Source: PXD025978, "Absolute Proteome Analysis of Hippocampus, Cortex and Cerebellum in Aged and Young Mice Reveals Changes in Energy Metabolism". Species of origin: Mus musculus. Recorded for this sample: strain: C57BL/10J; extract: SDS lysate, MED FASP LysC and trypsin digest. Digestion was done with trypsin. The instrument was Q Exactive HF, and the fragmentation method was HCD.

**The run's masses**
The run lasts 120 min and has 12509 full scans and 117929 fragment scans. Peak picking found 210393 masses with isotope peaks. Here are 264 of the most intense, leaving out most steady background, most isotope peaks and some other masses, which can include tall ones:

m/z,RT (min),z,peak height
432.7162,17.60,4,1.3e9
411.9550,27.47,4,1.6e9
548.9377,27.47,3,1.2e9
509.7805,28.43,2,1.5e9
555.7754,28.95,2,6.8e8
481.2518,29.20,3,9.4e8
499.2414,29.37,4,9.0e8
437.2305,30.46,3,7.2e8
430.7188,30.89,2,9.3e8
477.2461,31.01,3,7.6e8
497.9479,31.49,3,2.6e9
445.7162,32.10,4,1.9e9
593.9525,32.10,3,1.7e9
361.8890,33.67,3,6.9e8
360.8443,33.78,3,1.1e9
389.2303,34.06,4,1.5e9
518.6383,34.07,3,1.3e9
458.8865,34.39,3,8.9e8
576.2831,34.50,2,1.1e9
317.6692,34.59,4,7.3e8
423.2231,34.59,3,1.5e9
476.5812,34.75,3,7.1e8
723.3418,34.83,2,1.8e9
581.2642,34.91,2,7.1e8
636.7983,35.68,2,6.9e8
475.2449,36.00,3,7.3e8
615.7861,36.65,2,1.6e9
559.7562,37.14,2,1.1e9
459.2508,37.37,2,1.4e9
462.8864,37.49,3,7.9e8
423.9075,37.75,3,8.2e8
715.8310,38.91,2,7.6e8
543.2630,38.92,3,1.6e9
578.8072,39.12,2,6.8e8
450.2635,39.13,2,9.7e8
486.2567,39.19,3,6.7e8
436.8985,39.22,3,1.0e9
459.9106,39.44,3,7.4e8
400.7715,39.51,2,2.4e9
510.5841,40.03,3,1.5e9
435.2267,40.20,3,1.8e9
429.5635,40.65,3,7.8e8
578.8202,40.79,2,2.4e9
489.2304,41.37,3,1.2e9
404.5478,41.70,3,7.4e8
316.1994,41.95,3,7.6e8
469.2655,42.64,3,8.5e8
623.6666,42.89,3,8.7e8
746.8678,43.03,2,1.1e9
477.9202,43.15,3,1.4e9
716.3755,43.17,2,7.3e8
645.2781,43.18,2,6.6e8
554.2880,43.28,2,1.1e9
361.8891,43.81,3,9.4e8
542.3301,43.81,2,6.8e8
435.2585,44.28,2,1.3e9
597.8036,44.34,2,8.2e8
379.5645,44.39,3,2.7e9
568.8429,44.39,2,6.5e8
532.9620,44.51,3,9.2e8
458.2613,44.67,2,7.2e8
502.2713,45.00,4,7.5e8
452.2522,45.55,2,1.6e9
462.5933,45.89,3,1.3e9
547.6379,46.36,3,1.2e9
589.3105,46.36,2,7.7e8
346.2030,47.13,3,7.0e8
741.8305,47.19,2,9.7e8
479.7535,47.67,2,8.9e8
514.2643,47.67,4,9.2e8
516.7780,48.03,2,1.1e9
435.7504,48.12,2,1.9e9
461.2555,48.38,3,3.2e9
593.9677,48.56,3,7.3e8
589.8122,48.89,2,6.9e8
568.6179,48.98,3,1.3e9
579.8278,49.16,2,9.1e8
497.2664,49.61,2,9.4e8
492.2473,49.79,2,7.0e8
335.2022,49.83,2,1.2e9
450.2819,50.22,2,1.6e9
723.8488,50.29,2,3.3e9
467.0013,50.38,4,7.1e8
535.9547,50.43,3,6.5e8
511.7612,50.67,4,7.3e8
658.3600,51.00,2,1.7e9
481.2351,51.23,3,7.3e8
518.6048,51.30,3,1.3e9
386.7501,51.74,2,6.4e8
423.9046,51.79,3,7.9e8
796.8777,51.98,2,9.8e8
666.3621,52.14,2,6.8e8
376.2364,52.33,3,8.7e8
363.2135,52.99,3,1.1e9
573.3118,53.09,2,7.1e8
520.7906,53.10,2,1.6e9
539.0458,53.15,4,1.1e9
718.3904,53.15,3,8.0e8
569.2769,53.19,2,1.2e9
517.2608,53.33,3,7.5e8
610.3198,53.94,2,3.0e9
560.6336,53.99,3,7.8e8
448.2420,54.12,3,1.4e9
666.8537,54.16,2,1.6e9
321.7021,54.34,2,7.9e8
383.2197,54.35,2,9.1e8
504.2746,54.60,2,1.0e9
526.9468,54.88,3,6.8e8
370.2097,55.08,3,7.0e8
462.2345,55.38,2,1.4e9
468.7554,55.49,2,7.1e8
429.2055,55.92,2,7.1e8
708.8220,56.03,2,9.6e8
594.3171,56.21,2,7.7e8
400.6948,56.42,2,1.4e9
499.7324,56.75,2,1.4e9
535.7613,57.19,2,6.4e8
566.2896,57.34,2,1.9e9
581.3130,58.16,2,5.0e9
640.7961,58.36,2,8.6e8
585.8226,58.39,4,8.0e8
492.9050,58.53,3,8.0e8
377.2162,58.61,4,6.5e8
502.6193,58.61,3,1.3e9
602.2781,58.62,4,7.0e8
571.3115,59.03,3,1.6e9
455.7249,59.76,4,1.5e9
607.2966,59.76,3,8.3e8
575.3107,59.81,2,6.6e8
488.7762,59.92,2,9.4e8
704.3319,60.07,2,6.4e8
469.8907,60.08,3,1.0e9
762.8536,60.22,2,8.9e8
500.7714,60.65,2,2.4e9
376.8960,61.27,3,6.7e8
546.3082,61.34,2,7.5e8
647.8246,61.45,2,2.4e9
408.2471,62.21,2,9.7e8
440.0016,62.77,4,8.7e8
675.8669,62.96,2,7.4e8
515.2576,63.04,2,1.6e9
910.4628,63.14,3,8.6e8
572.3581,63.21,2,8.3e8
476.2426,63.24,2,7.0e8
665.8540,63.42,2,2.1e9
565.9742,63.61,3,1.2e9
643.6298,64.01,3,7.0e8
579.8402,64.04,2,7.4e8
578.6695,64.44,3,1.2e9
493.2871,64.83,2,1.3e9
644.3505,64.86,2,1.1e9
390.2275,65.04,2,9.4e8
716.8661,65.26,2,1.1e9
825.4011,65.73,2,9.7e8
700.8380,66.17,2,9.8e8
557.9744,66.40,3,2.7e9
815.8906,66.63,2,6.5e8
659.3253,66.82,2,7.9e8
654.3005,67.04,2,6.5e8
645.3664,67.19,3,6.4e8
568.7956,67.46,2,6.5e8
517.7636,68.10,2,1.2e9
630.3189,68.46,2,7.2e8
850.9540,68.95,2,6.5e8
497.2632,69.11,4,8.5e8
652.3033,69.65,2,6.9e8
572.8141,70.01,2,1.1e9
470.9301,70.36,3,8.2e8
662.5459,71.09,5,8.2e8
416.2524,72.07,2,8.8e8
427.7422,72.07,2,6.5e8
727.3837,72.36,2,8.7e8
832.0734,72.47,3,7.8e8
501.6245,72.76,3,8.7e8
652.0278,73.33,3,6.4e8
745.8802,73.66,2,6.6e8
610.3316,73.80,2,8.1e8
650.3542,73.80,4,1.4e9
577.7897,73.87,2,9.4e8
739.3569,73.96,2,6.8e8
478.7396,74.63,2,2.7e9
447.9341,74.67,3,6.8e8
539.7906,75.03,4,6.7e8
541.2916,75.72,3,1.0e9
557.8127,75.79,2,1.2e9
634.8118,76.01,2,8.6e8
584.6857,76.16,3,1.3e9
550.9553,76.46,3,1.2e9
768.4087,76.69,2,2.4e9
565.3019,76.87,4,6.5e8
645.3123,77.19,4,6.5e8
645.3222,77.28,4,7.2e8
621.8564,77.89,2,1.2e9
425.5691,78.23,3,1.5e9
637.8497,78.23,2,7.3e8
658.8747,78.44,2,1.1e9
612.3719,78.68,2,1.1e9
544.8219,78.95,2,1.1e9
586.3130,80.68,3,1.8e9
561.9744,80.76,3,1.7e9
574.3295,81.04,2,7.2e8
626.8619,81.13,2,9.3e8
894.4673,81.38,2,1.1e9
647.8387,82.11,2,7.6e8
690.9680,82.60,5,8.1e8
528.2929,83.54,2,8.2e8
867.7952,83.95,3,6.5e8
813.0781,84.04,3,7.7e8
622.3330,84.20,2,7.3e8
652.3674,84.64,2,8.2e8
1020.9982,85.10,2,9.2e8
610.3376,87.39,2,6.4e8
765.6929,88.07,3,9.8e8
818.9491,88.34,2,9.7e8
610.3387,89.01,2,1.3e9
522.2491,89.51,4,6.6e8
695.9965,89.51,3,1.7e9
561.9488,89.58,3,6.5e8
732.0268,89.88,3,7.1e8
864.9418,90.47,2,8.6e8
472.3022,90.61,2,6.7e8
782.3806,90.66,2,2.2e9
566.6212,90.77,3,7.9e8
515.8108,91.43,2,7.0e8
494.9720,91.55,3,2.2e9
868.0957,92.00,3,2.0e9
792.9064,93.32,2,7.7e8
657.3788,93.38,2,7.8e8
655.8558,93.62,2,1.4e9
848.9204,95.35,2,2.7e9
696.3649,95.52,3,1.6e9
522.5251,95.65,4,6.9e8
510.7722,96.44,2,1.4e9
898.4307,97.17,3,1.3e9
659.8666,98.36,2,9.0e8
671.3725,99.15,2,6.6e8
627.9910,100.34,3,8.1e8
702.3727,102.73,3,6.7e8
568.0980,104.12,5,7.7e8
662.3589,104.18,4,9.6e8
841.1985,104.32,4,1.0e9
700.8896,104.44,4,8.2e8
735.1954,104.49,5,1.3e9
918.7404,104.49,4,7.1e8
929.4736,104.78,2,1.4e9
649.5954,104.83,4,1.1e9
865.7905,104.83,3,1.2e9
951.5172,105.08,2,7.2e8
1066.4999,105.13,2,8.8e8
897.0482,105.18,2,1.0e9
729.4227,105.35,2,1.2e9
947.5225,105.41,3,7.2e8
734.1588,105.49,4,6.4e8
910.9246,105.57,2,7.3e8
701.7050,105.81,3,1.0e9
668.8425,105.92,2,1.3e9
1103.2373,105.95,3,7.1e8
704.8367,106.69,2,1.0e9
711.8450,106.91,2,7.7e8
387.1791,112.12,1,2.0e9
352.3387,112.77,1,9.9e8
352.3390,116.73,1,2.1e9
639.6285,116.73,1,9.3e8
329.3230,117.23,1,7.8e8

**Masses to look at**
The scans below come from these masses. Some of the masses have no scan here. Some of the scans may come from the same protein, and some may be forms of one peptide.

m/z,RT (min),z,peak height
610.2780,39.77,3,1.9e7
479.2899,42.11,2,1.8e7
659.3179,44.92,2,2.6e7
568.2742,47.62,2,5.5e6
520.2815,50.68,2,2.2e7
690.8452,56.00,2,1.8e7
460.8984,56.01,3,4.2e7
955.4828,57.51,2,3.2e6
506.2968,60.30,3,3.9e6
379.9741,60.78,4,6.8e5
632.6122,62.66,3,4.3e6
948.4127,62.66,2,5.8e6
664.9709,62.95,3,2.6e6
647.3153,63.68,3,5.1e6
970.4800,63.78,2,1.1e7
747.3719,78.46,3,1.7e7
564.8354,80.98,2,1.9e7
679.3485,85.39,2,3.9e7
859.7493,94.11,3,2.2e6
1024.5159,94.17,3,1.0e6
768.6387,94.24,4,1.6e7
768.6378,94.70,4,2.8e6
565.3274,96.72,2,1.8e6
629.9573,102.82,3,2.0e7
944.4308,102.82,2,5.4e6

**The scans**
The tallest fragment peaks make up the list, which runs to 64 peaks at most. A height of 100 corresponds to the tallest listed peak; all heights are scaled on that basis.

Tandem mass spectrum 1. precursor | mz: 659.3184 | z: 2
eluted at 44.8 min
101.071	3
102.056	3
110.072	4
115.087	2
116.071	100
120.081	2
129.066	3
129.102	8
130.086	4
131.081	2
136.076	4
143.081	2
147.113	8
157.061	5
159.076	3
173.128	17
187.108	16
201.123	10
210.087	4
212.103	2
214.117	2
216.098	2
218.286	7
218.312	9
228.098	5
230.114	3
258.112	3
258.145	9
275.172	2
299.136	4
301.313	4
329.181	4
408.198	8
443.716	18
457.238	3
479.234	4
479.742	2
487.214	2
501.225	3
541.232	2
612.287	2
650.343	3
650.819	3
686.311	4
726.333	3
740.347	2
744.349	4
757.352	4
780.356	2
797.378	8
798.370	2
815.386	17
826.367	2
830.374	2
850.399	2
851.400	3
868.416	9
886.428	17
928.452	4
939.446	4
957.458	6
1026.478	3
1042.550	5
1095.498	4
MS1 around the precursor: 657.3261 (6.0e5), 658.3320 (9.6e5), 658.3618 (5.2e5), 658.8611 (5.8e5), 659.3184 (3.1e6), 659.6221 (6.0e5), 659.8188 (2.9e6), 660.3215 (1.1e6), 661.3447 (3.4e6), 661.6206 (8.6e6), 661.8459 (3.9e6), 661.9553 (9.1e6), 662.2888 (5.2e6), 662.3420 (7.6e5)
Annotated peaks: y1+ 116.071; y2+ 187.108; b2+ 201.123; b3+ 258.145; b4+ 329.181; b5+ 457.238; b8+ 744.349; b9+ 815.386; b10+ 886.428; b11+ 957.458; b8-H2O+ 726.333; b9-H2O+ 797.378; b9-NH3+ 798.370; b10-H2O+ 868.416; b11-H2O+ 939.446; b12-H2O+ 1026.478; a2+ 173.128; int. AA-CO 115.087; int. GA 129.066; int. TG-CO 131.081; int. AA 143.081; int. TG 159.076; int. QT-H2O 212.103; int. AAA 214.117; int. QT 230.114; Imm-Q 101.071; Imm-E 102.056
Call: SLGAQTGEAAASSAP
Confidence in the match: secure, 99%
Close rivals: none in contention
Protein: Copine-7 (Cpne7, Q0VE82)

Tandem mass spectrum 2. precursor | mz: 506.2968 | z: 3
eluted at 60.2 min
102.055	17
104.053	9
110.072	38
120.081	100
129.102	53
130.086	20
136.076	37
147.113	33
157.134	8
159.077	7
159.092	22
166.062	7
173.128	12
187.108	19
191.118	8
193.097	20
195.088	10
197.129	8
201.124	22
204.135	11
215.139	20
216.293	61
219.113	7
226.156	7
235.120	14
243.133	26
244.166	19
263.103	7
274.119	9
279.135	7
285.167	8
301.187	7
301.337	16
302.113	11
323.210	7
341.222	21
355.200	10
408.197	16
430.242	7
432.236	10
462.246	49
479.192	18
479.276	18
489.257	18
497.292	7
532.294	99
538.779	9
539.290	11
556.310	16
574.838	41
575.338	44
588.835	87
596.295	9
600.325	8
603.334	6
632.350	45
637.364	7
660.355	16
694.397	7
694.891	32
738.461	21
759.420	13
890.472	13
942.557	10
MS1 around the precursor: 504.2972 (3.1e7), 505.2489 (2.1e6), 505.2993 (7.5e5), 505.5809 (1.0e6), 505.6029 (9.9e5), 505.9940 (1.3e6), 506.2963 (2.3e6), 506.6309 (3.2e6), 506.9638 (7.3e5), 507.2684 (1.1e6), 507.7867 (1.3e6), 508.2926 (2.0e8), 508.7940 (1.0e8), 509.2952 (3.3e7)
Annotated peaks: y1+ 147.113; y2+ 244.166; y3+ 341.222; y7+ 738.461; y9+ 942.557; b4+ 462.246; b5+ 575.338; b6+ 632.350; b10++ 532.294; b11++ 588.835; b12++ 637.364; y1-H2O+ 129.102; y1-NH3+ 130.086; y2-H2O+ 226.156; y3-H2O+ 323.210; int. SA 159.077; int. GAR 285.167; int. FGAR 432.236; Imm-F 120.081
Call: RFSALGFGARIPPK
Confidence in the match: secure, 99%
Close rivals: none in contention
Protein: Copine-7 (Cpne7, Q0VE82)

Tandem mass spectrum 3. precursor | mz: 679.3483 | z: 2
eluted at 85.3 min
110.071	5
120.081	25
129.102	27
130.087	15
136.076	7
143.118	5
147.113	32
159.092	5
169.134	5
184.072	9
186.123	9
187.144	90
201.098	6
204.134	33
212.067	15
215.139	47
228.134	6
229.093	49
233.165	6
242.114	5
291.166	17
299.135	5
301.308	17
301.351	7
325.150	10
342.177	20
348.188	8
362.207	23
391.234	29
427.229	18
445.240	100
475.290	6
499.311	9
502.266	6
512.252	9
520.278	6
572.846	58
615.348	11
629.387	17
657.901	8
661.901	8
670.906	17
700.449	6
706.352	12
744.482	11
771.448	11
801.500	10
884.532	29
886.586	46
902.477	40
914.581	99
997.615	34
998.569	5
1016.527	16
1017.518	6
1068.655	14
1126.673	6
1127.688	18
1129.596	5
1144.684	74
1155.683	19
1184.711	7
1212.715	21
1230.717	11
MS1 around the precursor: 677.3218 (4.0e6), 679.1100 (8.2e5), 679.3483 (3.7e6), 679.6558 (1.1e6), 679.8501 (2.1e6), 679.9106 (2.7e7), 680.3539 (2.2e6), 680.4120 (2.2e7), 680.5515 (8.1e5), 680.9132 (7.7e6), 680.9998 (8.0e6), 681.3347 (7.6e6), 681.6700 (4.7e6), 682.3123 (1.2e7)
Annotated peaks: y1+ 147.113; y3+ 391.234; y4+ 520.278; y5+ 706.352; y7+ 902.477; y8+ 1016.527; y9+ 1129.596; b2+ 229.093; b3+ 342.177; y1-H2O+ 129.102; y1-NH3+ 130.087; y4-H2O+ 502.266; b2-NH3+ 212.067; b3-NH3+ 325.150; a2+ 201.098; int. PVWE 512.252; Imm-F 120.081; Imm-W 159.092
Call: NNLNPVWEPFK
Confidence in the match: secure, 99%
Close rivals: none in contention
Protein: Copine-7 (Cpne7, Q0VE82)
Probable second peptide in the scan: TLFILRGLPGSGK (2+), giving y2+ 204.134; b2+ 215.139; y3+ 291.166; y4+ 348.188; b3+ 362.207; y5+ 445.240; b4+ 475.290; y7+ 615.348; y8+ 771.448; b7+ 801.500; y9+ 884.532; b8+ 914.581; y10+ 997.615; b10+ 1068.655; y11+ 1144.684; b11+ 1155.683; b12+ 1212.715

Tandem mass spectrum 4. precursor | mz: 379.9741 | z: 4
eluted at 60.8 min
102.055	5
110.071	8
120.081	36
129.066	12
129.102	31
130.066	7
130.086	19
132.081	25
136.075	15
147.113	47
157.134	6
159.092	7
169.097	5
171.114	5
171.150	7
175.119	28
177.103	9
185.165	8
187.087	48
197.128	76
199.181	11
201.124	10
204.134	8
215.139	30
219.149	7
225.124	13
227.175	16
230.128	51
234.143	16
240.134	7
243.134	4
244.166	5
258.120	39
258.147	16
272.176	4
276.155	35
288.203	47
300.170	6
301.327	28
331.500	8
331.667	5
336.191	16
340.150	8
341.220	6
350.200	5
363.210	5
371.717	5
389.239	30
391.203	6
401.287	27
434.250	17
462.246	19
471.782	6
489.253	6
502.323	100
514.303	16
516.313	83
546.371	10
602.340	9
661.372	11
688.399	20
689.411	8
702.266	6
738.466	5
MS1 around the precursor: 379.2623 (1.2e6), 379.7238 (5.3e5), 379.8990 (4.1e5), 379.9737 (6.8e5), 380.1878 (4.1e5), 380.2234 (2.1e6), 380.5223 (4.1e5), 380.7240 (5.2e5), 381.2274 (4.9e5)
Same neutral mass as scan 2, at another charge. Shared peaks include scan 2's b4+, y1+, y2+, y3+ and y7+.
Annotated peaks: y1+ 147.113; y2+ 244.166; y3+ 341.220; y3++ 171.114; y7+ 738.466; y9++ 471.782; b3+ 391.203; b4+ 462.246; y1-H2O+ 129.102; y1-NH3+ 130.086; a3+ 363.210; a4+ 434.250; Imm-F 120.081
Call: RFSALGFGARIPPK
Confidence in the match: probable, 90%
Close rivals: none in contention
Protein: Copine-7 (Cpne7, Q0VE82)

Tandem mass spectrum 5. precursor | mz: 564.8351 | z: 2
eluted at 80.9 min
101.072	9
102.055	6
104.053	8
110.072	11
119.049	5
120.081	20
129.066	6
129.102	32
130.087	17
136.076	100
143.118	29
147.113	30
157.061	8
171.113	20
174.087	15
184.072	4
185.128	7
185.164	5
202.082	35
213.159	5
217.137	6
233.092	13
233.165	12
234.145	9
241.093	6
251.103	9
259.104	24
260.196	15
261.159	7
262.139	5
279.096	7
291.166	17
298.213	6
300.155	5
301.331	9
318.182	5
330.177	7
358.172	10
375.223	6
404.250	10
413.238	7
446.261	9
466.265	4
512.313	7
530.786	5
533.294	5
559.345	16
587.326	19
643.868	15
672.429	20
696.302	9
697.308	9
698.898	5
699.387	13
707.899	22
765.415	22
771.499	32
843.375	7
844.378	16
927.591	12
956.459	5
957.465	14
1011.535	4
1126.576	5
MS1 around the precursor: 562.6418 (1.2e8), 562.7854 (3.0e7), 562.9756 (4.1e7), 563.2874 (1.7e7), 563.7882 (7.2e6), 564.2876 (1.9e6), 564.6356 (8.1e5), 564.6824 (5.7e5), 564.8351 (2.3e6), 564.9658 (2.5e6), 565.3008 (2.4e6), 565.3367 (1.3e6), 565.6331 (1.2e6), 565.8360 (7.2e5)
Annotated peaks: y1+ 147.113; y2+ 260.196; y3+ 375.223; y4+ 446.261; y5+ 559.345; y6+ 672.429; y7+ 771.499; y9+ 927.591; b2+ 202.082; b3+ 259.104; b4+ 358.172; y1-H2O+ 129.102; y1-NH3+ 130.087; b2-H2O+ 184.072; b3-H2O+ 241.093; a2+ 174.087; a4+ 330.177; int. ILA 298.213; int. LAD 300.155; int. ILAD 413.238
Call: NSGVVILADLK
Confidence in the match: secure, 99%
Close rivals: none in contention
Protein: Copine-7 (Cpne7, Q0VE82)

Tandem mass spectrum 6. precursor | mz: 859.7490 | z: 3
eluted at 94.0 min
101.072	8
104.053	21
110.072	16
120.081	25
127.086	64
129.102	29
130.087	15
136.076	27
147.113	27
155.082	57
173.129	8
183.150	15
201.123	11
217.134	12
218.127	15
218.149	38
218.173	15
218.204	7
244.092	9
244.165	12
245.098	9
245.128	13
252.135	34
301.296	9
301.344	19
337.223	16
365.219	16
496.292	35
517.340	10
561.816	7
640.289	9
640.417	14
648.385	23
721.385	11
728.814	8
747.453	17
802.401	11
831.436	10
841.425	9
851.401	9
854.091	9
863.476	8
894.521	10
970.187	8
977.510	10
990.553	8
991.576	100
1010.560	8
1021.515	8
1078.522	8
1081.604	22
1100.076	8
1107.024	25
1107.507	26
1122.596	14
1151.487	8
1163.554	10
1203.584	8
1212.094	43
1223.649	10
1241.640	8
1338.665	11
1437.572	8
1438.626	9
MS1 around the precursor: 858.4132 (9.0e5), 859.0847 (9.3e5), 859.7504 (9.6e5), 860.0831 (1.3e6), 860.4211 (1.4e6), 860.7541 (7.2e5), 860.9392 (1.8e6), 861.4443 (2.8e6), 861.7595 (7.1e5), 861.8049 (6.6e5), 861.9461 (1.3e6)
Annotated peaks: y1+ 147.113; y4+ 517.340; y5+ 648.385; y6+ 747.453; y7+ 894.521; y8+ 991.576; y8++ 496.292; y9++ 561.816; y10+ 1223.649; y20++ 1078.522; y21++ 1107.024; y22++ 1163.554; y23++ 1212.094; b2+ 155.082; b3+ 252.135; b4+ 365.219; b10+ 851.401; y1-H2O+ 129.102; y1-NH3+ 130.087; y23-NH3++ 1203.584; a2+ 127.086; a4+ 337.223; int. PF-CO 217.134; int. GGE 244.092; int. PF 245.128; Imm-M 104.053; Imm-F 120.081
Call: GPPLGGGEGETESADTMPFVMLTRK
Confidence in the match: secure, 99%
Close rivals: none in contention
Protein: Regulator of nonsense transcripts 2 (Upf2, A2AT37)

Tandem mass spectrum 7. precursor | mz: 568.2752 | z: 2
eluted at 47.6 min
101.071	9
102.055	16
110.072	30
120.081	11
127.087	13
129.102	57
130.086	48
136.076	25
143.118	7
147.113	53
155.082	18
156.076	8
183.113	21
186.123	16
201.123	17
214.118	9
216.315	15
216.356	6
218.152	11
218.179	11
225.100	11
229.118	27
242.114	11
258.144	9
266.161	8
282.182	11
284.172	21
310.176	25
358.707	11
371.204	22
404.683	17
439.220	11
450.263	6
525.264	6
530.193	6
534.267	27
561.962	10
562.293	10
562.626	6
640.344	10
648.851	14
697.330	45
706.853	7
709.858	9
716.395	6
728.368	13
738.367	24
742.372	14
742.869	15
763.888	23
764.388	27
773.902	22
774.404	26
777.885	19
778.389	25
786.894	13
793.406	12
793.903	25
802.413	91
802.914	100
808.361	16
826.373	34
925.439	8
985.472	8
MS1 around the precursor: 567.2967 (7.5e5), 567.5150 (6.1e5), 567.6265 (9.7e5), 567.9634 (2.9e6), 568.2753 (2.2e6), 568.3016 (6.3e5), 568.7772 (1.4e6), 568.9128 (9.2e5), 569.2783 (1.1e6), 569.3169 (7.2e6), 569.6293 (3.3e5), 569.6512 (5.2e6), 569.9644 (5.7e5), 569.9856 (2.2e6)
Annotated peaks: y1+ 147.113; y2+ 284.172; y3+ 371.204; y4+ 534.267; y5+ 697.330; y6+ 826.373; y7+ 925.439; b3+ 310.176; b4+ 439.220; y1-H2O+ 129.102; y1-NH3+ 130.086; y2-H2O+ 266.161; y6-H2O+ 808.361; y6-H2O++ 404.683; a2+ 183.113; a3+ 282.182; Imm-Q 101.071; Imm-E 102.055; Imm-H 110.072; Imm-Y 136.076
Call: [Gln->pyro-Glu]-QVVEYYSHK
Confidence in the match: secure, 99%
Close rivals: none in contention
Protein: Copine-7 (Cpne7, Q0VE82)

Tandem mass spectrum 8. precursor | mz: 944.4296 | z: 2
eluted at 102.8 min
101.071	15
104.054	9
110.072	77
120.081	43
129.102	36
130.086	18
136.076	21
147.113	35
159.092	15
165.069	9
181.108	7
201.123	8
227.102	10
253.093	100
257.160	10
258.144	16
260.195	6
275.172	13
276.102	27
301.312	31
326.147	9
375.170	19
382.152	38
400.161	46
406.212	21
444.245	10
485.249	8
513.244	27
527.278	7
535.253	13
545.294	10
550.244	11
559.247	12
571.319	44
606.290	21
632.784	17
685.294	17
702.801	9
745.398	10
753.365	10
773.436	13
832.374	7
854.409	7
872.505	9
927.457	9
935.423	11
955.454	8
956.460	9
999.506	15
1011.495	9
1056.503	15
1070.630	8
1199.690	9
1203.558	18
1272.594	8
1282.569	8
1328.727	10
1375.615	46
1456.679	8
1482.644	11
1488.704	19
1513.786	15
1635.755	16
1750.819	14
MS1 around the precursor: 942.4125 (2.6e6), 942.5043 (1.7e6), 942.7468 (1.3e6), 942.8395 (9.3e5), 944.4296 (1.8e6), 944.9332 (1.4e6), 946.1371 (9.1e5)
Annotated peaks: y1+ 147.113; y2+ 275.172; y3+ 406.212; y4+ 535.253; y5+ 606.290; y6+ 753.365; y7+ 854.409; y8+ 955.454; y9+ 1056.503; y10+ 1203.558; y12+ 1375.615; y13+ 1488.704; y14+ 1635.755; y15+ 1750.819; b2+ 253.093; b3+ 400.161; b4+ 513.244; b6+ 685.294; b11+ 1282.569; b13+ 1482.644; y1-H2O+ 129.102; y1-NH3+ 130.086; y2-H2O+ 257.160; y2-NH3+ 258.144; b3-H2O+ 382.152; b10-H2O++ 559.247; b11-H2O++ 632.784; a4+ 485.249; precursor-H2O++ 935.423; Imm-Q 101.071; Imm-M 104.054; Imm-H 110.072; Imm-F 120.081; y8+ 13C 956.460
Call: HDFIGDFTTTFAEMQK
Confidence in the match: secure, 99%
Close rivals: none in contention
Protein: Copine-7 (Cpne7, Q0VE82)

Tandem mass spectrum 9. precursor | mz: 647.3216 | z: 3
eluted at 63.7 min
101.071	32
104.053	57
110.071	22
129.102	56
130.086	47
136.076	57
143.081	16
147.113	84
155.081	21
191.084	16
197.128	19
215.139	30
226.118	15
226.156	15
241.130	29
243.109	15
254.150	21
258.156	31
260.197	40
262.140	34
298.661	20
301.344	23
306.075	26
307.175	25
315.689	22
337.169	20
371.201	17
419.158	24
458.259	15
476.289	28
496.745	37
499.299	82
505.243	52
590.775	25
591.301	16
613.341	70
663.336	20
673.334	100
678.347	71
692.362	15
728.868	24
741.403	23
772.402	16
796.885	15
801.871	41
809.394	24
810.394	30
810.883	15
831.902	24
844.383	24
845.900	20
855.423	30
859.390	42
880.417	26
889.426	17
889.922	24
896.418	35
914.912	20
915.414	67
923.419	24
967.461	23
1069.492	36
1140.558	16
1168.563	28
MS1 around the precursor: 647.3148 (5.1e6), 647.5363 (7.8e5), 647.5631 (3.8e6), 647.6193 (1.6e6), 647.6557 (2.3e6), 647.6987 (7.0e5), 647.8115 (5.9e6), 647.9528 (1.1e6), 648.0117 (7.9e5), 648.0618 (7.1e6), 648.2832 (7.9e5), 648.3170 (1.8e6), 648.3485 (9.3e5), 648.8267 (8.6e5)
Annotated peaks: y1+ 147.113; y5+ 505.243; y7+ 673.334; y7++ 337.169; y8+ 772.402; b8+ 844.383; b9+ 915.414; b11+ 1069.492; b12+ 1168.563; y1-H2O+ 129.102; y1-NH3+ 130.086; b17-H2O++ 809.394; a12+ 1140.558; int. APG 226.118; int. PGV 254.150
Call: [Acetyl]-SGDSERAVAPGVVPAPCASK
Confidence in the match: probable, 90%
Close rivals: none in contention
Protein: Copine-7 (Cpne7, Q0VE82)

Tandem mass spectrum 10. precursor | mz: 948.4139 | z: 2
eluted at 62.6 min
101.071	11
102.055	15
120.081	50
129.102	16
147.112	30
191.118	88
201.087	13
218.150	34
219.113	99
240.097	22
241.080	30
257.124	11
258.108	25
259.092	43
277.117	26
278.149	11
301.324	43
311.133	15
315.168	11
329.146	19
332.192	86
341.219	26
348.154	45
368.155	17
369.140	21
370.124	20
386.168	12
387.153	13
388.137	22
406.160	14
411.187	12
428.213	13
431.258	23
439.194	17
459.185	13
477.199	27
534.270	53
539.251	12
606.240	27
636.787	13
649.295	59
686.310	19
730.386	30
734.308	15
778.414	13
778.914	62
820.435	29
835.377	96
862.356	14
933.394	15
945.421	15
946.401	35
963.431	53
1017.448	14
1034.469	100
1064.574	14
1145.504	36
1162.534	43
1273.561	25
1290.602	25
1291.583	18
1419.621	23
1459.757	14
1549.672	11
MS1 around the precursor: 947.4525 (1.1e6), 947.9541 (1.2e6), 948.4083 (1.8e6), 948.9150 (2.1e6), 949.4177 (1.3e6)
Annotated peaks: y1+ 147.112; y2+ 218.150; y3+ 332.192; y4+ 431.258; y5+ 534.270; y6+ 649.295; y7+ 835.377; y8+ 963.431; y9+ 1034.469; y10+ 1162.534; y11+ 1290.602; y12+ 1419.621; b2+ 219.113; b3+ 348.154; b4+ 477.199; b5+ 606.240; b6+ 734.308; b7+ 862.356; b8+ 933.394; y1-H2O+ 129.102; y3-NH3+ 315.168; y8-H2O+ 945.421; y8-NH3+ 946.401; y9-NH3+ 1017.448; y10-NH3+ 1145.504; y11-NH3+ 1273.561; y11-H2O++ 636.787; b4-H2O+ 459.185; a2+ 191.118; int. EQ-H2O 240.097; int. EE-H2O 241.080; int. QQ 257.124; int. EQ 258.108; int. EE 259.092; int. FE 277.117; int. EQQ-H2O 368.155; int. EEQ-H2O 369.140; int. EEE-H2O 370.124; int. EQQ 386.168; int. EEQ 387.153; int. EEE 388.137; int. FEE 406.160; Imm-Q 101.071; Imm-E 102.055; Imm-F 120.081
Call: AFEEEQQAQWDCVNAK
Confidence in the match: secure, 99%
Close rivals: none in contention
Protein: Copine-7 (Cpne7, Q0VE82)

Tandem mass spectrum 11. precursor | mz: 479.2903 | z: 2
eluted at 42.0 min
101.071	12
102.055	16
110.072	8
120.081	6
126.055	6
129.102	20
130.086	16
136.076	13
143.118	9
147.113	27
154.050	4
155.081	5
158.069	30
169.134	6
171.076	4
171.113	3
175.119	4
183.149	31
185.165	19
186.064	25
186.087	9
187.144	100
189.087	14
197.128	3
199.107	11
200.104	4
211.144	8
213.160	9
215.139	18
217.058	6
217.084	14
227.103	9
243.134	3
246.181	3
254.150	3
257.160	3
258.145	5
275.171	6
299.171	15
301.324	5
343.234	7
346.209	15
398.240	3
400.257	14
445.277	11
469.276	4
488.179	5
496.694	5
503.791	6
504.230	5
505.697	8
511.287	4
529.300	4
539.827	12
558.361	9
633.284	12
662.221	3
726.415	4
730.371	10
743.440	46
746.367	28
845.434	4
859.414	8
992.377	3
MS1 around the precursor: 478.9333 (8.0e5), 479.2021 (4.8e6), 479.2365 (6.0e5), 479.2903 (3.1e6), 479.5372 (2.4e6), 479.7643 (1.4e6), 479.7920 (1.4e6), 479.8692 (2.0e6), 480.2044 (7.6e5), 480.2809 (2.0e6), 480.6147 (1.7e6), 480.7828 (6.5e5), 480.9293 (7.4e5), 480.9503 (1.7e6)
Annotated peaks: y1+ 147.113; y2+ 275.171; y3+ 346.209; y4+ 445.277; y5+ 558.361; y7+ 743.440; b2+ 215.139; y1-H2O+ 129.102; y1-NH3+ 130.086; y2-H2O+ 257.160; y2-NH3+ 258.145; y7-NH3+ 726.415; b2-H2O+ 197.128; b3-H2O+ 254.150; a2+ 187.144; int. LGQ 299.171; int. GQIV 398.240; Imm-Q 101.071
Call: TLGQIVAQK
Confidence in the match: secure, 99%
Close rivals: none in contention
Protein: Copine-7 (Cpne7, Q0VE82)

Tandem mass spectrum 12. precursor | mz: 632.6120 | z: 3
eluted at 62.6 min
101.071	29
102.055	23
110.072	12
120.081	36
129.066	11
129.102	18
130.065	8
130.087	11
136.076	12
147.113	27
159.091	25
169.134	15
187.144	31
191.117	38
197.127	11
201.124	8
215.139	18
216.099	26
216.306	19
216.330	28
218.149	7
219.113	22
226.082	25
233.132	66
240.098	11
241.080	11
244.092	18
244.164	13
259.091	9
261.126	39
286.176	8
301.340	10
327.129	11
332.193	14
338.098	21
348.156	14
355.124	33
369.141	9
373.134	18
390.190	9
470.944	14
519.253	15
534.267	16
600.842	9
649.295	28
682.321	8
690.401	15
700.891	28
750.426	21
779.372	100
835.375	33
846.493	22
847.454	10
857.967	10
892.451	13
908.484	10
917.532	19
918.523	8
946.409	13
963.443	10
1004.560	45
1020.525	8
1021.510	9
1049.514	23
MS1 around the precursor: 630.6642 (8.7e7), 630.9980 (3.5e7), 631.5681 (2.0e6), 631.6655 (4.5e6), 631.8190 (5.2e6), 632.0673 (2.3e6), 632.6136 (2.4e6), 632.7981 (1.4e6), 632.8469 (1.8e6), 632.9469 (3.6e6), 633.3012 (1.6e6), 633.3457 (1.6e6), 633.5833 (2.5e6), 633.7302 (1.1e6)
The same neutral mass as scan 10, in a different charge state and at about the same time. Shared peaks include scan 10's b3+, y1+, y2+, y3+, y5+, y6+, y7+ and y8+.
Annotated peaks: y1+ 147.113; y2+ 218.149; y3+ 332.193; y5+ 534.267; y6+ 649.295; y7+ 835.375; y8+ 963.443; b2+ 219.113; b3+ 348.156; y1-H2O+ 129.102; y1-NH3+ 130.087; y2-NH3+ 201.124; y8-NH3+ 946.409; a2+ 191.117; Imm-Q 101.071; Imm-E 102.055; Imm-F 120.081; Imm-W 159.091
Call: AFEEEQQAQWDCVNAK
Confidence in the match: secure, 99%
Close rivals: none in contention
Protein: Copine-7 (Cpne7, Q0VE82)

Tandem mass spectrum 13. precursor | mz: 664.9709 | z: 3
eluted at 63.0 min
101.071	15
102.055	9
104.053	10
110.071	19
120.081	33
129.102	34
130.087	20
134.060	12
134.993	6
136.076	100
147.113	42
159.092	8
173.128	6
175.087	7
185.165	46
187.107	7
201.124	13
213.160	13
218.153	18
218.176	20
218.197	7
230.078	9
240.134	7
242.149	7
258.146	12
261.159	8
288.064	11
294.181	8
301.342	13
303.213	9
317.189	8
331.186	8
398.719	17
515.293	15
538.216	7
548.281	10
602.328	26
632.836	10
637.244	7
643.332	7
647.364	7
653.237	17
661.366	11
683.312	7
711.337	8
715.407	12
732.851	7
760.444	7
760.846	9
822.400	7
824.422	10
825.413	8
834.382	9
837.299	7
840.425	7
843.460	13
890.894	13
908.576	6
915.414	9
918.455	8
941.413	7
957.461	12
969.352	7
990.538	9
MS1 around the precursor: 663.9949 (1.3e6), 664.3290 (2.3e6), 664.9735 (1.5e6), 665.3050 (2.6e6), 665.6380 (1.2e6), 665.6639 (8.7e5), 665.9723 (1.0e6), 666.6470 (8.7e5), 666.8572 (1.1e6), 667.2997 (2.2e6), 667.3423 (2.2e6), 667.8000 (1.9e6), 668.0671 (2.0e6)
Annotated peaks: no ion series assigned
Call: unidentified

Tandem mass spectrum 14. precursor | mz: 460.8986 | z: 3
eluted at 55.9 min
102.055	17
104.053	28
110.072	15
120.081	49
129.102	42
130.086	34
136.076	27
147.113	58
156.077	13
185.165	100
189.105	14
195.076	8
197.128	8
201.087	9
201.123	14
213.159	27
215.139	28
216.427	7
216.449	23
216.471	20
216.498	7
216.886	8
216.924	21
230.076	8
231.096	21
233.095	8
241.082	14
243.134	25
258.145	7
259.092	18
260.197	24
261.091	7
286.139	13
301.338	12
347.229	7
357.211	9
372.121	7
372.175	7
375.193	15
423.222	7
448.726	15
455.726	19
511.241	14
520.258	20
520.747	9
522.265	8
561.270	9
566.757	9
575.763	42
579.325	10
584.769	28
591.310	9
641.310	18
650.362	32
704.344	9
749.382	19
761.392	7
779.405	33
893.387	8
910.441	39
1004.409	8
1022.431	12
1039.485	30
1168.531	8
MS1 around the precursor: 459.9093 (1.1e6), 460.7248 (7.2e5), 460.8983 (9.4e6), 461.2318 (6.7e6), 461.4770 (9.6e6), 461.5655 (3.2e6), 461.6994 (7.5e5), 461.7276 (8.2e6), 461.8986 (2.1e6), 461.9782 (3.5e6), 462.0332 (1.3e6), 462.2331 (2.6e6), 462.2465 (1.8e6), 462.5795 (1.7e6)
Annotated peaks: y1+ 147.113; y3+ 423.222; y4+ 579.325; y5+ 650.362; y6+ 779.405; y7+ 910.441; y7++ 455.726; y8+ 1039.485; y9+ 1168.531; y9++ 584.769; y10++ 641.310; b2+ 213.159; y1-H2O+ 129.102; y1-NH3+ 130.086; y2-H2O+ 258.145; y6-H2O+ 761.392; y8-H2O++ 511.241; y9-H2O++ 575.763; a2+ 185.165; int. EA 201.087; int. LE-CO 215.139; int. EE-CO 231.096; int. EM-CO 233.095; int. EE-H2O 241.082; int. LE 243.134; int. EE 259.092; int. EM 261.091; int. LEE 372.175; Imm-E 102.055; Imm-M 104.053; Imm-F 120.081
Call: VLEEMEARFEK
Confidence in the match: secure, 99%
Close rivals: none in contention
Protein: Protein lin-7 homolog A (Lin7a, Q8JZS0) (or a close relative)

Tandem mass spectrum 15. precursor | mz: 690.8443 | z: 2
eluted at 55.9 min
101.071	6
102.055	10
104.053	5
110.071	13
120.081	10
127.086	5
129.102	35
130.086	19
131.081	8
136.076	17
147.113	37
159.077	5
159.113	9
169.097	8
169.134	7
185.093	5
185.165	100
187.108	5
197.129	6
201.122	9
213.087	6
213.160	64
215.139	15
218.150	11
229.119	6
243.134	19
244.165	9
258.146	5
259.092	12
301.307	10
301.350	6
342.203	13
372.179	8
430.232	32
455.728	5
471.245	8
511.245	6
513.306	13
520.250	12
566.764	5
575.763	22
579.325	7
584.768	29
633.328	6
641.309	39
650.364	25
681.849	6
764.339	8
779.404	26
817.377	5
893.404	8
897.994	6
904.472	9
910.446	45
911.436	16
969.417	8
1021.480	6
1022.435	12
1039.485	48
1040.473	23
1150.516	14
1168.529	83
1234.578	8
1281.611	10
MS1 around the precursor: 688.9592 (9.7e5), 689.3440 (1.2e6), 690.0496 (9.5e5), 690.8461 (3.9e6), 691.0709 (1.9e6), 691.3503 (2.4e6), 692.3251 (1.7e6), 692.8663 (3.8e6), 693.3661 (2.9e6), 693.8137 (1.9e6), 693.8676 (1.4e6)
The same neutral mass as scan 14, at another charge and at about the same time. Shared peaks include scan 14's y5+, y6+, y7+, y7++, y8+, y9+, y9++ and y10++.
Annotated peaks: y1+ 147.113; y4+ 579.325; y5+ 650.364; y6+ 779.404; y7+ 910.446; y7++ 455.728; y8+ 1039.485; y8++ 520.250; y9+ 1168.529; y9++ 584.768; y10+ 1281.611; y10++ 641.309; b2+ 213.160; b3+ 342.203; b4+ 471.245; b10+ 1234.578; y1-H2O+ 129.102; y1-NH3+ 130.086; y2-H2O+ 258.146; y8-H2O+ 1021.480; y8-H2O++ 511.245; y9-H2O+ 1150.516; y9-H2O++ 575.763; a2+ 185.165; int. LE-CO 215.139; int. LE 243.134; int. EE 259.092; int. LEE 372.179; Imm-E 102.055; Imm-M 104.053; Imm-F 120.081
Call: VLEEMEARFEK
Confidence in the match: secure, 99%
Close rivals: none in contention
Protein: Protein lin-7 homolog A (Lin7a, Q8JZS0) (or a close relative)

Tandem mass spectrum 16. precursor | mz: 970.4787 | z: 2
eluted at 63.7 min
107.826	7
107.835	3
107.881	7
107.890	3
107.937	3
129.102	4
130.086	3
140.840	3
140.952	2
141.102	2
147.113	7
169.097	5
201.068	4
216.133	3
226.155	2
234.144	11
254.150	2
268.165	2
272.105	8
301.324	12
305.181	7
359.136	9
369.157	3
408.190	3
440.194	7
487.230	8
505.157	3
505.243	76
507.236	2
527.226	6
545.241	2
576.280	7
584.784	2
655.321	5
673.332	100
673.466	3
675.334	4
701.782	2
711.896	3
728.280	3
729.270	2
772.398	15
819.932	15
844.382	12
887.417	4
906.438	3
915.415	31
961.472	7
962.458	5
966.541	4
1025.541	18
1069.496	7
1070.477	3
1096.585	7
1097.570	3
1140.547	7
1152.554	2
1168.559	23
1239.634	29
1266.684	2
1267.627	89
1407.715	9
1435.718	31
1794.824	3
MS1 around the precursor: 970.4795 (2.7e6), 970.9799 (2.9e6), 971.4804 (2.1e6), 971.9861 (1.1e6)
Same neutral mass as scan 9, in a different charge state and at about the same time. Recurring here: scan 9's b8+, b9+, b11+, b12+, y1+, y5+, y7+ and y8+.
Annotated peaks: y1+ 147.113; y2+ 234.144; y3+ 305.181; y4+ 408.190; y5+ 505.243; y6+ 576.280; y7+ 673.332; y8+ 772.398; y11+ 1025.541; y12+ 1096.585; y14+ 1266.684; y15++ 711.896; y17++ 819.932; b8+ 844.382; b9+ 915.415; b11+ 1069.496; b12+ 1168.559; b12++ 584.784; b13+ 1267.627; b15+ 1435.718; y1-H2O+ 129.102; y1-NH3+ 130.086; y2-H2O+ 216.133; y5-H2O+ 487.230; y7-H2O+ 655.321; b7-NH3+ 728.280; a9+ 887.417; a13+ 1239.634; a15+ 1407.715; precursor-H2O++ 961.472; int. AP-CO 141.102; int. AP 169.097; int. PC 201.068; int. PGV 254.150; int. VAP 268.165; int. APC 272.105; int. PCAS 359.136; int. PAPC 369.157; int. PAPCA 440.194; int. PAPCAS 527.226
Call: [Acetyl]-SGDSERAVAPGVVPAPCASK
Confidence in the match: secure, 99%
Close rivals: none in contention
Protein: Copine-7 (Cpne7, Q0VE82)

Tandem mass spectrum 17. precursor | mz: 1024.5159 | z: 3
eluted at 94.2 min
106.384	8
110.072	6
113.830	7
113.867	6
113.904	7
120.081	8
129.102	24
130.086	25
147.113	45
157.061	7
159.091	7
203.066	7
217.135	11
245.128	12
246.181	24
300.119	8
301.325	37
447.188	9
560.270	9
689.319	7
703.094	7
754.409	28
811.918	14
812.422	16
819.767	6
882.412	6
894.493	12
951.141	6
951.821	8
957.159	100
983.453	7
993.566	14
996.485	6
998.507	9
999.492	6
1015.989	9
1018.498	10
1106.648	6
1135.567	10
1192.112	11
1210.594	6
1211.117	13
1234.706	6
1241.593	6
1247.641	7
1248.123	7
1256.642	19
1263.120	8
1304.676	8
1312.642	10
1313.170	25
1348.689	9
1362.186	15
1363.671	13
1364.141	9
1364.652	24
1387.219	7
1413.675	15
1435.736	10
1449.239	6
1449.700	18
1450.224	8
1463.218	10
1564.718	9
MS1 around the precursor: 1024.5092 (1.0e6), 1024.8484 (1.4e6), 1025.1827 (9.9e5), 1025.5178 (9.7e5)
Annotated peaks: y1+ 147.113; y2+ 246.181; y7+ 894.493; y8+ 993.566; y9+ 1106.648; y10+ 1234.706; y13++ 754.409; y14++ 811.918; y19++ 1135.567; y20++ 1192.112; y21++ 1256.642; y22++ 1313.170; y24+++ 957.159; b2+ 203.066; b3+ 300.119; b4+ 447.188; b5+ 560.270; b6+ 689.319; b12+ 1449.700; b13+ 1564.718; b17++ 983.453; b23++ 1364.141; b24++ 1413.675; b25++ 1463.218; y1-H2O+ 129.102; y1-NH3+ 130.086; y21-H2O++ 1247.641; y21-NH3++ 1248.123; y22-NH3++ 1304.676; precursor-H2O+++ 1018.498; int. PF-CO 217.135; int. PF 245.128; Imm-F 120.081; y14++ 13C 812.422; b23++ 13C 1364.652
Call: SDPFLELYRVNDDGSEQLVYRTEVVK
Confidence in the match: secure, 99%
Close rivals: none in contention
Protein: Copine-7 (Cpne7, Q0VE82)

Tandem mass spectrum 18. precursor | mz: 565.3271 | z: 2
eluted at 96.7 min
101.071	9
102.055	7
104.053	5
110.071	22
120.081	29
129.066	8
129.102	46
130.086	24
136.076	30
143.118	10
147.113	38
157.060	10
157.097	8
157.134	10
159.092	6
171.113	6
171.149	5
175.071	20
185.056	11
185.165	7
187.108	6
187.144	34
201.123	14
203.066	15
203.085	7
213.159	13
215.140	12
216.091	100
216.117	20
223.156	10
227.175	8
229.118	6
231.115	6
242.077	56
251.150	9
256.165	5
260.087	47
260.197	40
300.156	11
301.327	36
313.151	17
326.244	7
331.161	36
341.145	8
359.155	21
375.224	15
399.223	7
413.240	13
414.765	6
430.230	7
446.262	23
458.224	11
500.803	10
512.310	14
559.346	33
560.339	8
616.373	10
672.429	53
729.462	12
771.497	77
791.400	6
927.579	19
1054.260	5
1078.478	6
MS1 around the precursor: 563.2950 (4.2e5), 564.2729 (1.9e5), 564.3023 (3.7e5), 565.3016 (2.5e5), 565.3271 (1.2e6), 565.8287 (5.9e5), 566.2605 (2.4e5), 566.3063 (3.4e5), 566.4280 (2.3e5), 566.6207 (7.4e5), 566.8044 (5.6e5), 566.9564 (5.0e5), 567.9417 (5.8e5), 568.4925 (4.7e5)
Against scan 5, this peptide measures about 0.98 Da heavier. Recurring here: scan 5's y1+, y2+, y3+, y4+, y5+, y6+, y7+ and y9+. Shifted by that mass: that scan's b2+ to 203.066, b3+ to 260.087, b4+ to 359.155.
Annotated peaks: y1+ 147.113; y2+ 260.197; y3+ 375.224; y4+ 446.262; y5+ 559.346; y6+ 672.429; y7+ 771.497; y9+ 927.579; b2+ 203.066; b3+ 260.087; b4+ 359.155; b5+ 458.224; y1-H2O+ 129.102; y1-NH3+ 130.086; b2-H2O+ 185.056; b3-H2O+ 242.077; b4-H2O+ 341.145; a2+ 175.071; a4+ 331.161; a5+ 430.230; int. GV 157.097; int. VI-CO 185.165; int. DL-CO 201.123; int. VI 213.159; int. IL 227.175; int. DL 229.118; int. GVV 256.165; int. LAD 300.156; int. VIL 326.244; int. ILAD 413.240
Call: N[Deamidated]SGVVILADLK
Confidence in the match: secure, 98%
Close rivals: none in contention
Protein: Copine-7 (Cpne7, Q0VE82)

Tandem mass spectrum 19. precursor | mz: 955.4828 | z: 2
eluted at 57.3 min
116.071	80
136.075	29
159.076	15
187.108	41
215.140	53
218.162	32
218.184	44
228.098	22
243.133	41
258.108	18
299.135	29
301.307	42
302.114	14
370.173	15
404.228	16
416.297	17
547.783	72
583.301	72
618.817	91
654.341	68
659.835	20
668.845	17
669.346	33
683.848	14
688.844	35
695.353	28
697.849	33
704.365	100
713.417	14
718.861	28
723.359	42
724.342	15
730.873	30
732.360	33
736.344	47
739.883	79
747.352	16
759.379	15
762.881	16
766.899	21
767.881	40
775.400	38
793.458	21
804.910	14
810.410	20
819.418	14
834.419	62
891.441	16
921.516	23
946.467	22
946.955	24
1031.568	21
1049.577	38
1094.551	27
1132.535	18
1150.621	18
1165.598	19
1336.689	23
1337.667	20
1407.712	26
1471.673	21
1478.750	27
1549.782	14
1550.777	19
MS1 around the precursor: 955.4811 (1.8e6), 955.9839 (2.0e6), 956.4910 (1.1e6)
Relative to scan 1, this peptide measures about 592.33 Da heavier. Shared peaks include that scan's y1+ and y2+. Moved by the same mass: that scan's b2+ to 793.458 (b7+ here), b4+ to 921.516 (b9+ here), b5+ to 1049.577 (b10+ here), b8+ to 1336.689 (b13+ here), b9+ to 1407.712 (b14+ here).
Annotated peaks: y1+ 116.071; y2+ 187.108; y18++ 834.419; b2+ 243.133; b7+ 793.458; b9+ 921.516; b10+ 1049.577; b11+ 1150.621; b13+ 1336.689; b13++ 668.845; b14+ 1407.712; b14++ 704.365; b15+ 1478.750; b15++ 739.883; b16+ 1549.782; b16++ 775.400; b10-H2O+ 1031.568; b13-H2O++ 659.835; b14-H2O++ 695.353; b15-H2O++ 730.873; b16-NH3++ 766.899; b17-NH3++ 810.410; a2+ 215.140; precursor-H2O++ 946.467; int. TG 159.076; int. GEA 258.108; b16+ 13C 1550.777
Call: ELPPRSLGAQTGEAAASSAP
Confidence in the match: secure, 99%
Close rivals: none in contention
Protein: Copine-7 (Cpne7, Q0VE82)

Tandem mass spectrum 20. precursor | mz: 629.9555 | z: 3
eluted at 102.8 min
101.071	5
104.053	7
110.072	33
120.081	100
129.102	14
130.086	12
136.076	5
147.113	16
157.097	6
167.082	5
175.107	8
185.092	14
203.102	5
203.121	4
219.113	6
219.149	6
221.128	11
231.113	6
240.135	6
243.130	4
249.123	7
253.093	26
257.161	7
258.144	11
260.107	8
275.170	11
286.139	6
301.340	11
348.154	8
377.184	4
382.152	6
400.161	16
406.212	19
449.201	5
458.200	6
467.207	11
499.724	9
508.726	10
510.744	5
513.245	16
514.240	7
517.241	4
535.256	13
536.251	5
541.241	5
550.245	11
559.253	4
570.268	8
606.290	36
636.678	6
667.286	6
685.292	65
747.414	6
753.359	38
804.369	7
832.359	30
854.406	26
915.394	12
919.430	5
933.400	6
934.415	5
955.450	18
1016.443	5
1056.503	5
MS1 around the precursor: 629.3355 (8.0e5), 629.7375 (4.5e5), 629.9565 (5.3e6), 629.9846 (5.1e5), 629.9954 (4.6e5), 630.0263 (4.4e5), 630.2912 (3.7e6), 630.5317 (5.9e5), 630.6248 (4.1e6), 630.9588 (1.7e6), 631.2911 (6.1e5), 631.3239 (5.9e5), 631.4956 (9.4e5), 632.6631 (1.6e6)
The same neutral mass as scan 8, at another charge and at about the same time. The peaks in common include scan 8's y2+, y3+, y4+, y5+, y6+, y7+, y8+ and y9+.
Annotated peaks: y1+ 147.113; y2+ 275.170; y3+ 406.212; y4+ 535.256; y5+ 606.290; y6+ 753.359; y6++ 377.184; y7+ 854.406; y8+ 955.450; y9+ 1056.503; b2+ 253.093; b3+ 400.161; b4+ 513.245; b5+ 570.268; b6+ 685.292; b7+ 832.359; b8+ 933.400; b8++ 467.207; y1-H2O+ 129.102; y1-NH3+ 130.086; y2-H2O+ 257.161; y2-NH3+ 258.144; y4-H2O+ 517.241; b3-H2O+ 382.152; b6-H2O+ 667.286; b8-H2O+ 915.394; b8-H2O++ 458.200; b9-H2O+ 1016.443; b9-H2O++ 508.726; b10-H2O++ 559.253; a7+ 804.369; int. TT-CO 175.107; int. TT-H2O 185.092; int. TT 203.102; int. FA 219.113; int. FT-CO 221.128; int. FT-H2O 231.113; int. FT 249.123; int. MQ 260.107; int. IGD 286.139; int. FAE 348.154; int. TFAE 449.201; Imm-Q 101.071; Imm-M 104.053; Imm-H 110.072; Imm-F 120.081
Call: HDFIGDFTTTFAEMQK
Confidence in the match: secure, 99%
Close rivals: none in contention
Protein: Copine-7 (Cpne7, Q0VE82)

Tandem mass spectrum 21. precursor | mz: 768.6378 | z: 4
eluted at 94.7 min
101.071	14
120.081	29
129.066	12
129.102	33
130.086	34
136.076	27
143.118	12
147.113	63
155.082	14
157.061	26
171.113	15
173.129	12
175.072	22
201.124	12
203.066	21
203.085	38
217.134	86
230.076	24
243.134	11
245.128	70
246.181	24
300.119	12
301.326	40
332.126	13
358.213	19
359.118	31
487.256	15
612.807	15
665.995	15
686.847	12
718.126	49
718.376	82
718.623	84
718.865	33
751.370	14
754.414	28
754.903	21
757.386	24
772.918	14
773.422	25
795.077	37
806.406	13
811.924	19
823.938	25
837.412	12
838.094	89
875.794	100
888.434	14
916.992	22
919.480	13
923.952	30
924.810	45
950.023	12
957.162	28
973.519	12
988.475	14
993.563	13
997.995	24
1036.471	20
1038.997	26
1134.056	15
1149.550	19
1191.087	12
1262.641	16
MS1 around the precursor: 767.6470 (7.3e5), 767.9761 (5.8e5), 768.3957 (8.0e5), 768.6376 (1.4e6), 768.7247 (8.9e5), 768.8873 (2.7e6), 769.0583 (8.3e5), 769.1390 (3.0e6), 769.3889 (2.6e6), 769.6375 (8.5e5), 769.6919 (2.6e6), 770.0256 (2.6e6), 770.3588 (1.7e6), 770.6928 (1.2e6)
The same neutral mass as scan 17, in a different charge state. Recurring here: that scan's b2+, b3+, y1+, y2+, y8+, y13++, y14++ and y24+++.
Annotated peaks: y1+ 147.113; y2+ 246.181; y3++ 173.129; y8+ 993.563; y13++ 754.414; y14++ 811.924; y19+++ 757.386; y20+++ 795.077; y21+++ 838.094; y22+++ 875.794; y23+++ 924.810; y24+++ 957.162; y24++++ 718.126; b2+ 203.066; b3+ 300.119; y1-H2O+ 129.102; y1-NH3+ 130.086; a2+ 175.072; int. PFL 358.213; int. PFLE 487.256; Imm-Q 101.071; Imm-F 120.081; Imm-Y 136.076; y24++++ 13C 718.376; y24++++ 13C2 718.623
Call: SDPFLELYRVNDDGSEQLVYRTEVVK
Confidence in the match: probable, 90%
Close rivals: none in contention
Protein: Copine-7 (Cpne7, Q0VE82)

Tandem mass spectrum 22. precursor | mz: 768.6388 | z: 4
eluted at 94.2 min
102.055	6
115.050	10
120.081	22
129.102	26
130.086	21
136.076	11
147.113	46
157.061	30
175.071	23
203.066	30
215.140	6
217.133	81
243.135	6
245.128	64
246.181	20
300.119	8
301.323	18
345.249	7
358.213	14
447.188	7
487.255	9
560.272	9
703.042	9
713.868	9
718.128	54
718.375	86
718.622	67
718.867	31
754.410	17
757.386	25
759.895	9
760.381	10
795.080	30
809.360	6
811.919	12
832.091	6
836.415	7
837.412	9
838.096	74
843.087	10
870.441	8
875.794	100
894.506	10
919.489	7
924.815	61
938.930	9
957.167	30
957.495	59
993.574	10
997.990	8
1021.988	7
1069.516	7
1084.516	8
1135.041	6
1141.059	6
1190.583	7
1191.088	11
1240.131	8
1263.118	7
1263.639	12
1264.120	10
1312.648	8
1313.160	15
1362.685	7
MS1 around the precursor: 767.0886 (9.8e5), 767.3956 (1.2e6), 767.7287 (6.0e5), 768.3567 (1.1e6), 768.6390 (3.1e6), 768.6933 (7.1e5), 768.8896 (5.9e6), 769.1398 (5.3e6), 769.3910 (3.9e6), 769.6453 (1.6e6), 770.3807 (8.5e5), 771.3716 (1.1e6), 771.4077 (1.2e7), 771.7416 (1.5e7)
Same neutral mass as scan 17, in a different charge state and at about the same time. Recurring here: scan 17's b5+, y1+, y2+, y7+, y8+, y13++, y14++ and y24+++.
Annotated peaks: y1+ 147.113; y2+ 246.181; y3+ 345.249; y7+ 894.506; y8+ 993.574; y13++ 754.410; y14++ 811.919; y19+++ 757.386; y20+++ 795.080; y21+++ 838.096; y22+++ 875.794; y23+++ 924.815; y24+++ 957.167; y24++++ 718.128; b2+ 203.066; b3+ 300.119; b4+ 447.188; b5+ 560.272; y1-H2O+ 129.102; y1-NH3+ 130.086; a2+ 175.071; int. LE-CO 215.140; int. PF-CO 217.133; int. LE 243.135; int. PF 245.128; int. PFL 358.213; int. PFLE 487.255; Imm-E 102.055; Imm-F 120.081; Imm-Y 136.076; y24++++ 13C 718.375; y24++++ 13C2 718.622; y24++++ 13C3 718.867; y24+++ 13C 957.495
Call: SDPFLELYRVNDDGSEQLVYRTEVVK
Confidence in the match: secure, 99%
Close rivals: none in contention
Protein: Copine-7 (Cpne7, Q0VE82)

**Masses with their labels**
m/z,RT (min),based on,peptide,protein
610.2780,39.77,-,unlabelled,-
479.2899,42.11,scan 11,TLGQIVAQK,Cpne7
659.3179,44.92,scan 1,SLGAQTGEAAASSAP,Cpne7
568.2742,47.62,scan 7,[Gln->pyro-Glu]-QVVEYYSHK,Cpne7
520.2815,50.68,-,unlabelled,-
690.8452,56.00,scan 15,VLEEMEARFEK,Lin7a (or a close relative)
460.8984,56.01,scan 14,VLEEMEARFEK,Lin7a (or a close relative)
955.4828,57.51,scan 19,ELPPRSLGAQTGEAAASSAP,Cpne7
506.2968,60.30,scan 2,RFSALGFGARIPPK,Cpne7
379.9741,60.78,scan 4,RFSALGFGARIPPK,Cpne7
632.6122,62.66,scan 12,AFEEEQQAQWDCVNAK,Cpne7
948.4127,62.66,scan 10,AFEEEQQAQWDCVNAK,Cpne7
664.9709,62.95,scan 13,unlabelled,-
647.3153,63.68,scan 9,[Acetyl]-SGDSERAVAPGVVPAPCASK,Cpne7
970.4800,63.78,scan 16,[Acetyl]-SGDSERAVAPGVVPAPCASK,Cpne7
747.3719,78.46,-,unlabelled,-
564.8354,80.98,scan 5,NSGVVILADLK,Cpne7
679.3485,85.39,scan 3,NNLNPVWEPFK,Cpne7
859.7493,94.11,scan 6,GPPLGGGEGETESADTMPFVMLTRK,Upf2
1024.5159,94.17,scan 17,SDPFLELYRVNDDGSEQLVYRTEVVK,Cpne7
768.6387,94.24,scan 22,SDPFLELYRVNDDGSEQLVYRTEVVK,Cpne7
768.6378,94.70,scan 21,SDPFLELYRVNDDGSEQLVYRTEVVK,Cpne7
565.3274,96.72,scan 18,N[Deamidated]SGVVILADLK,Cpne7
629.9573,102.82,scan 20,HDFIGDFTTTFAEMQK,Cpne7
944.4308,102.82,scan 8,HDFIGDFTTTFAEMQK,Cpne7

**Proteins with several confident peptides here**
- Scans 1, 2, 3, 4, 5, 7, 8, 9, 10, 11, 12, 16, 17, 18, 19, 20, 21 and 22: 11 peptides of Copine-7 (Cpne7, Q0VE82). These scans cover residues 2-21, 114-122, 173-209, 237-268, 278-288, 356-369 and 529-557 of its 557 residues.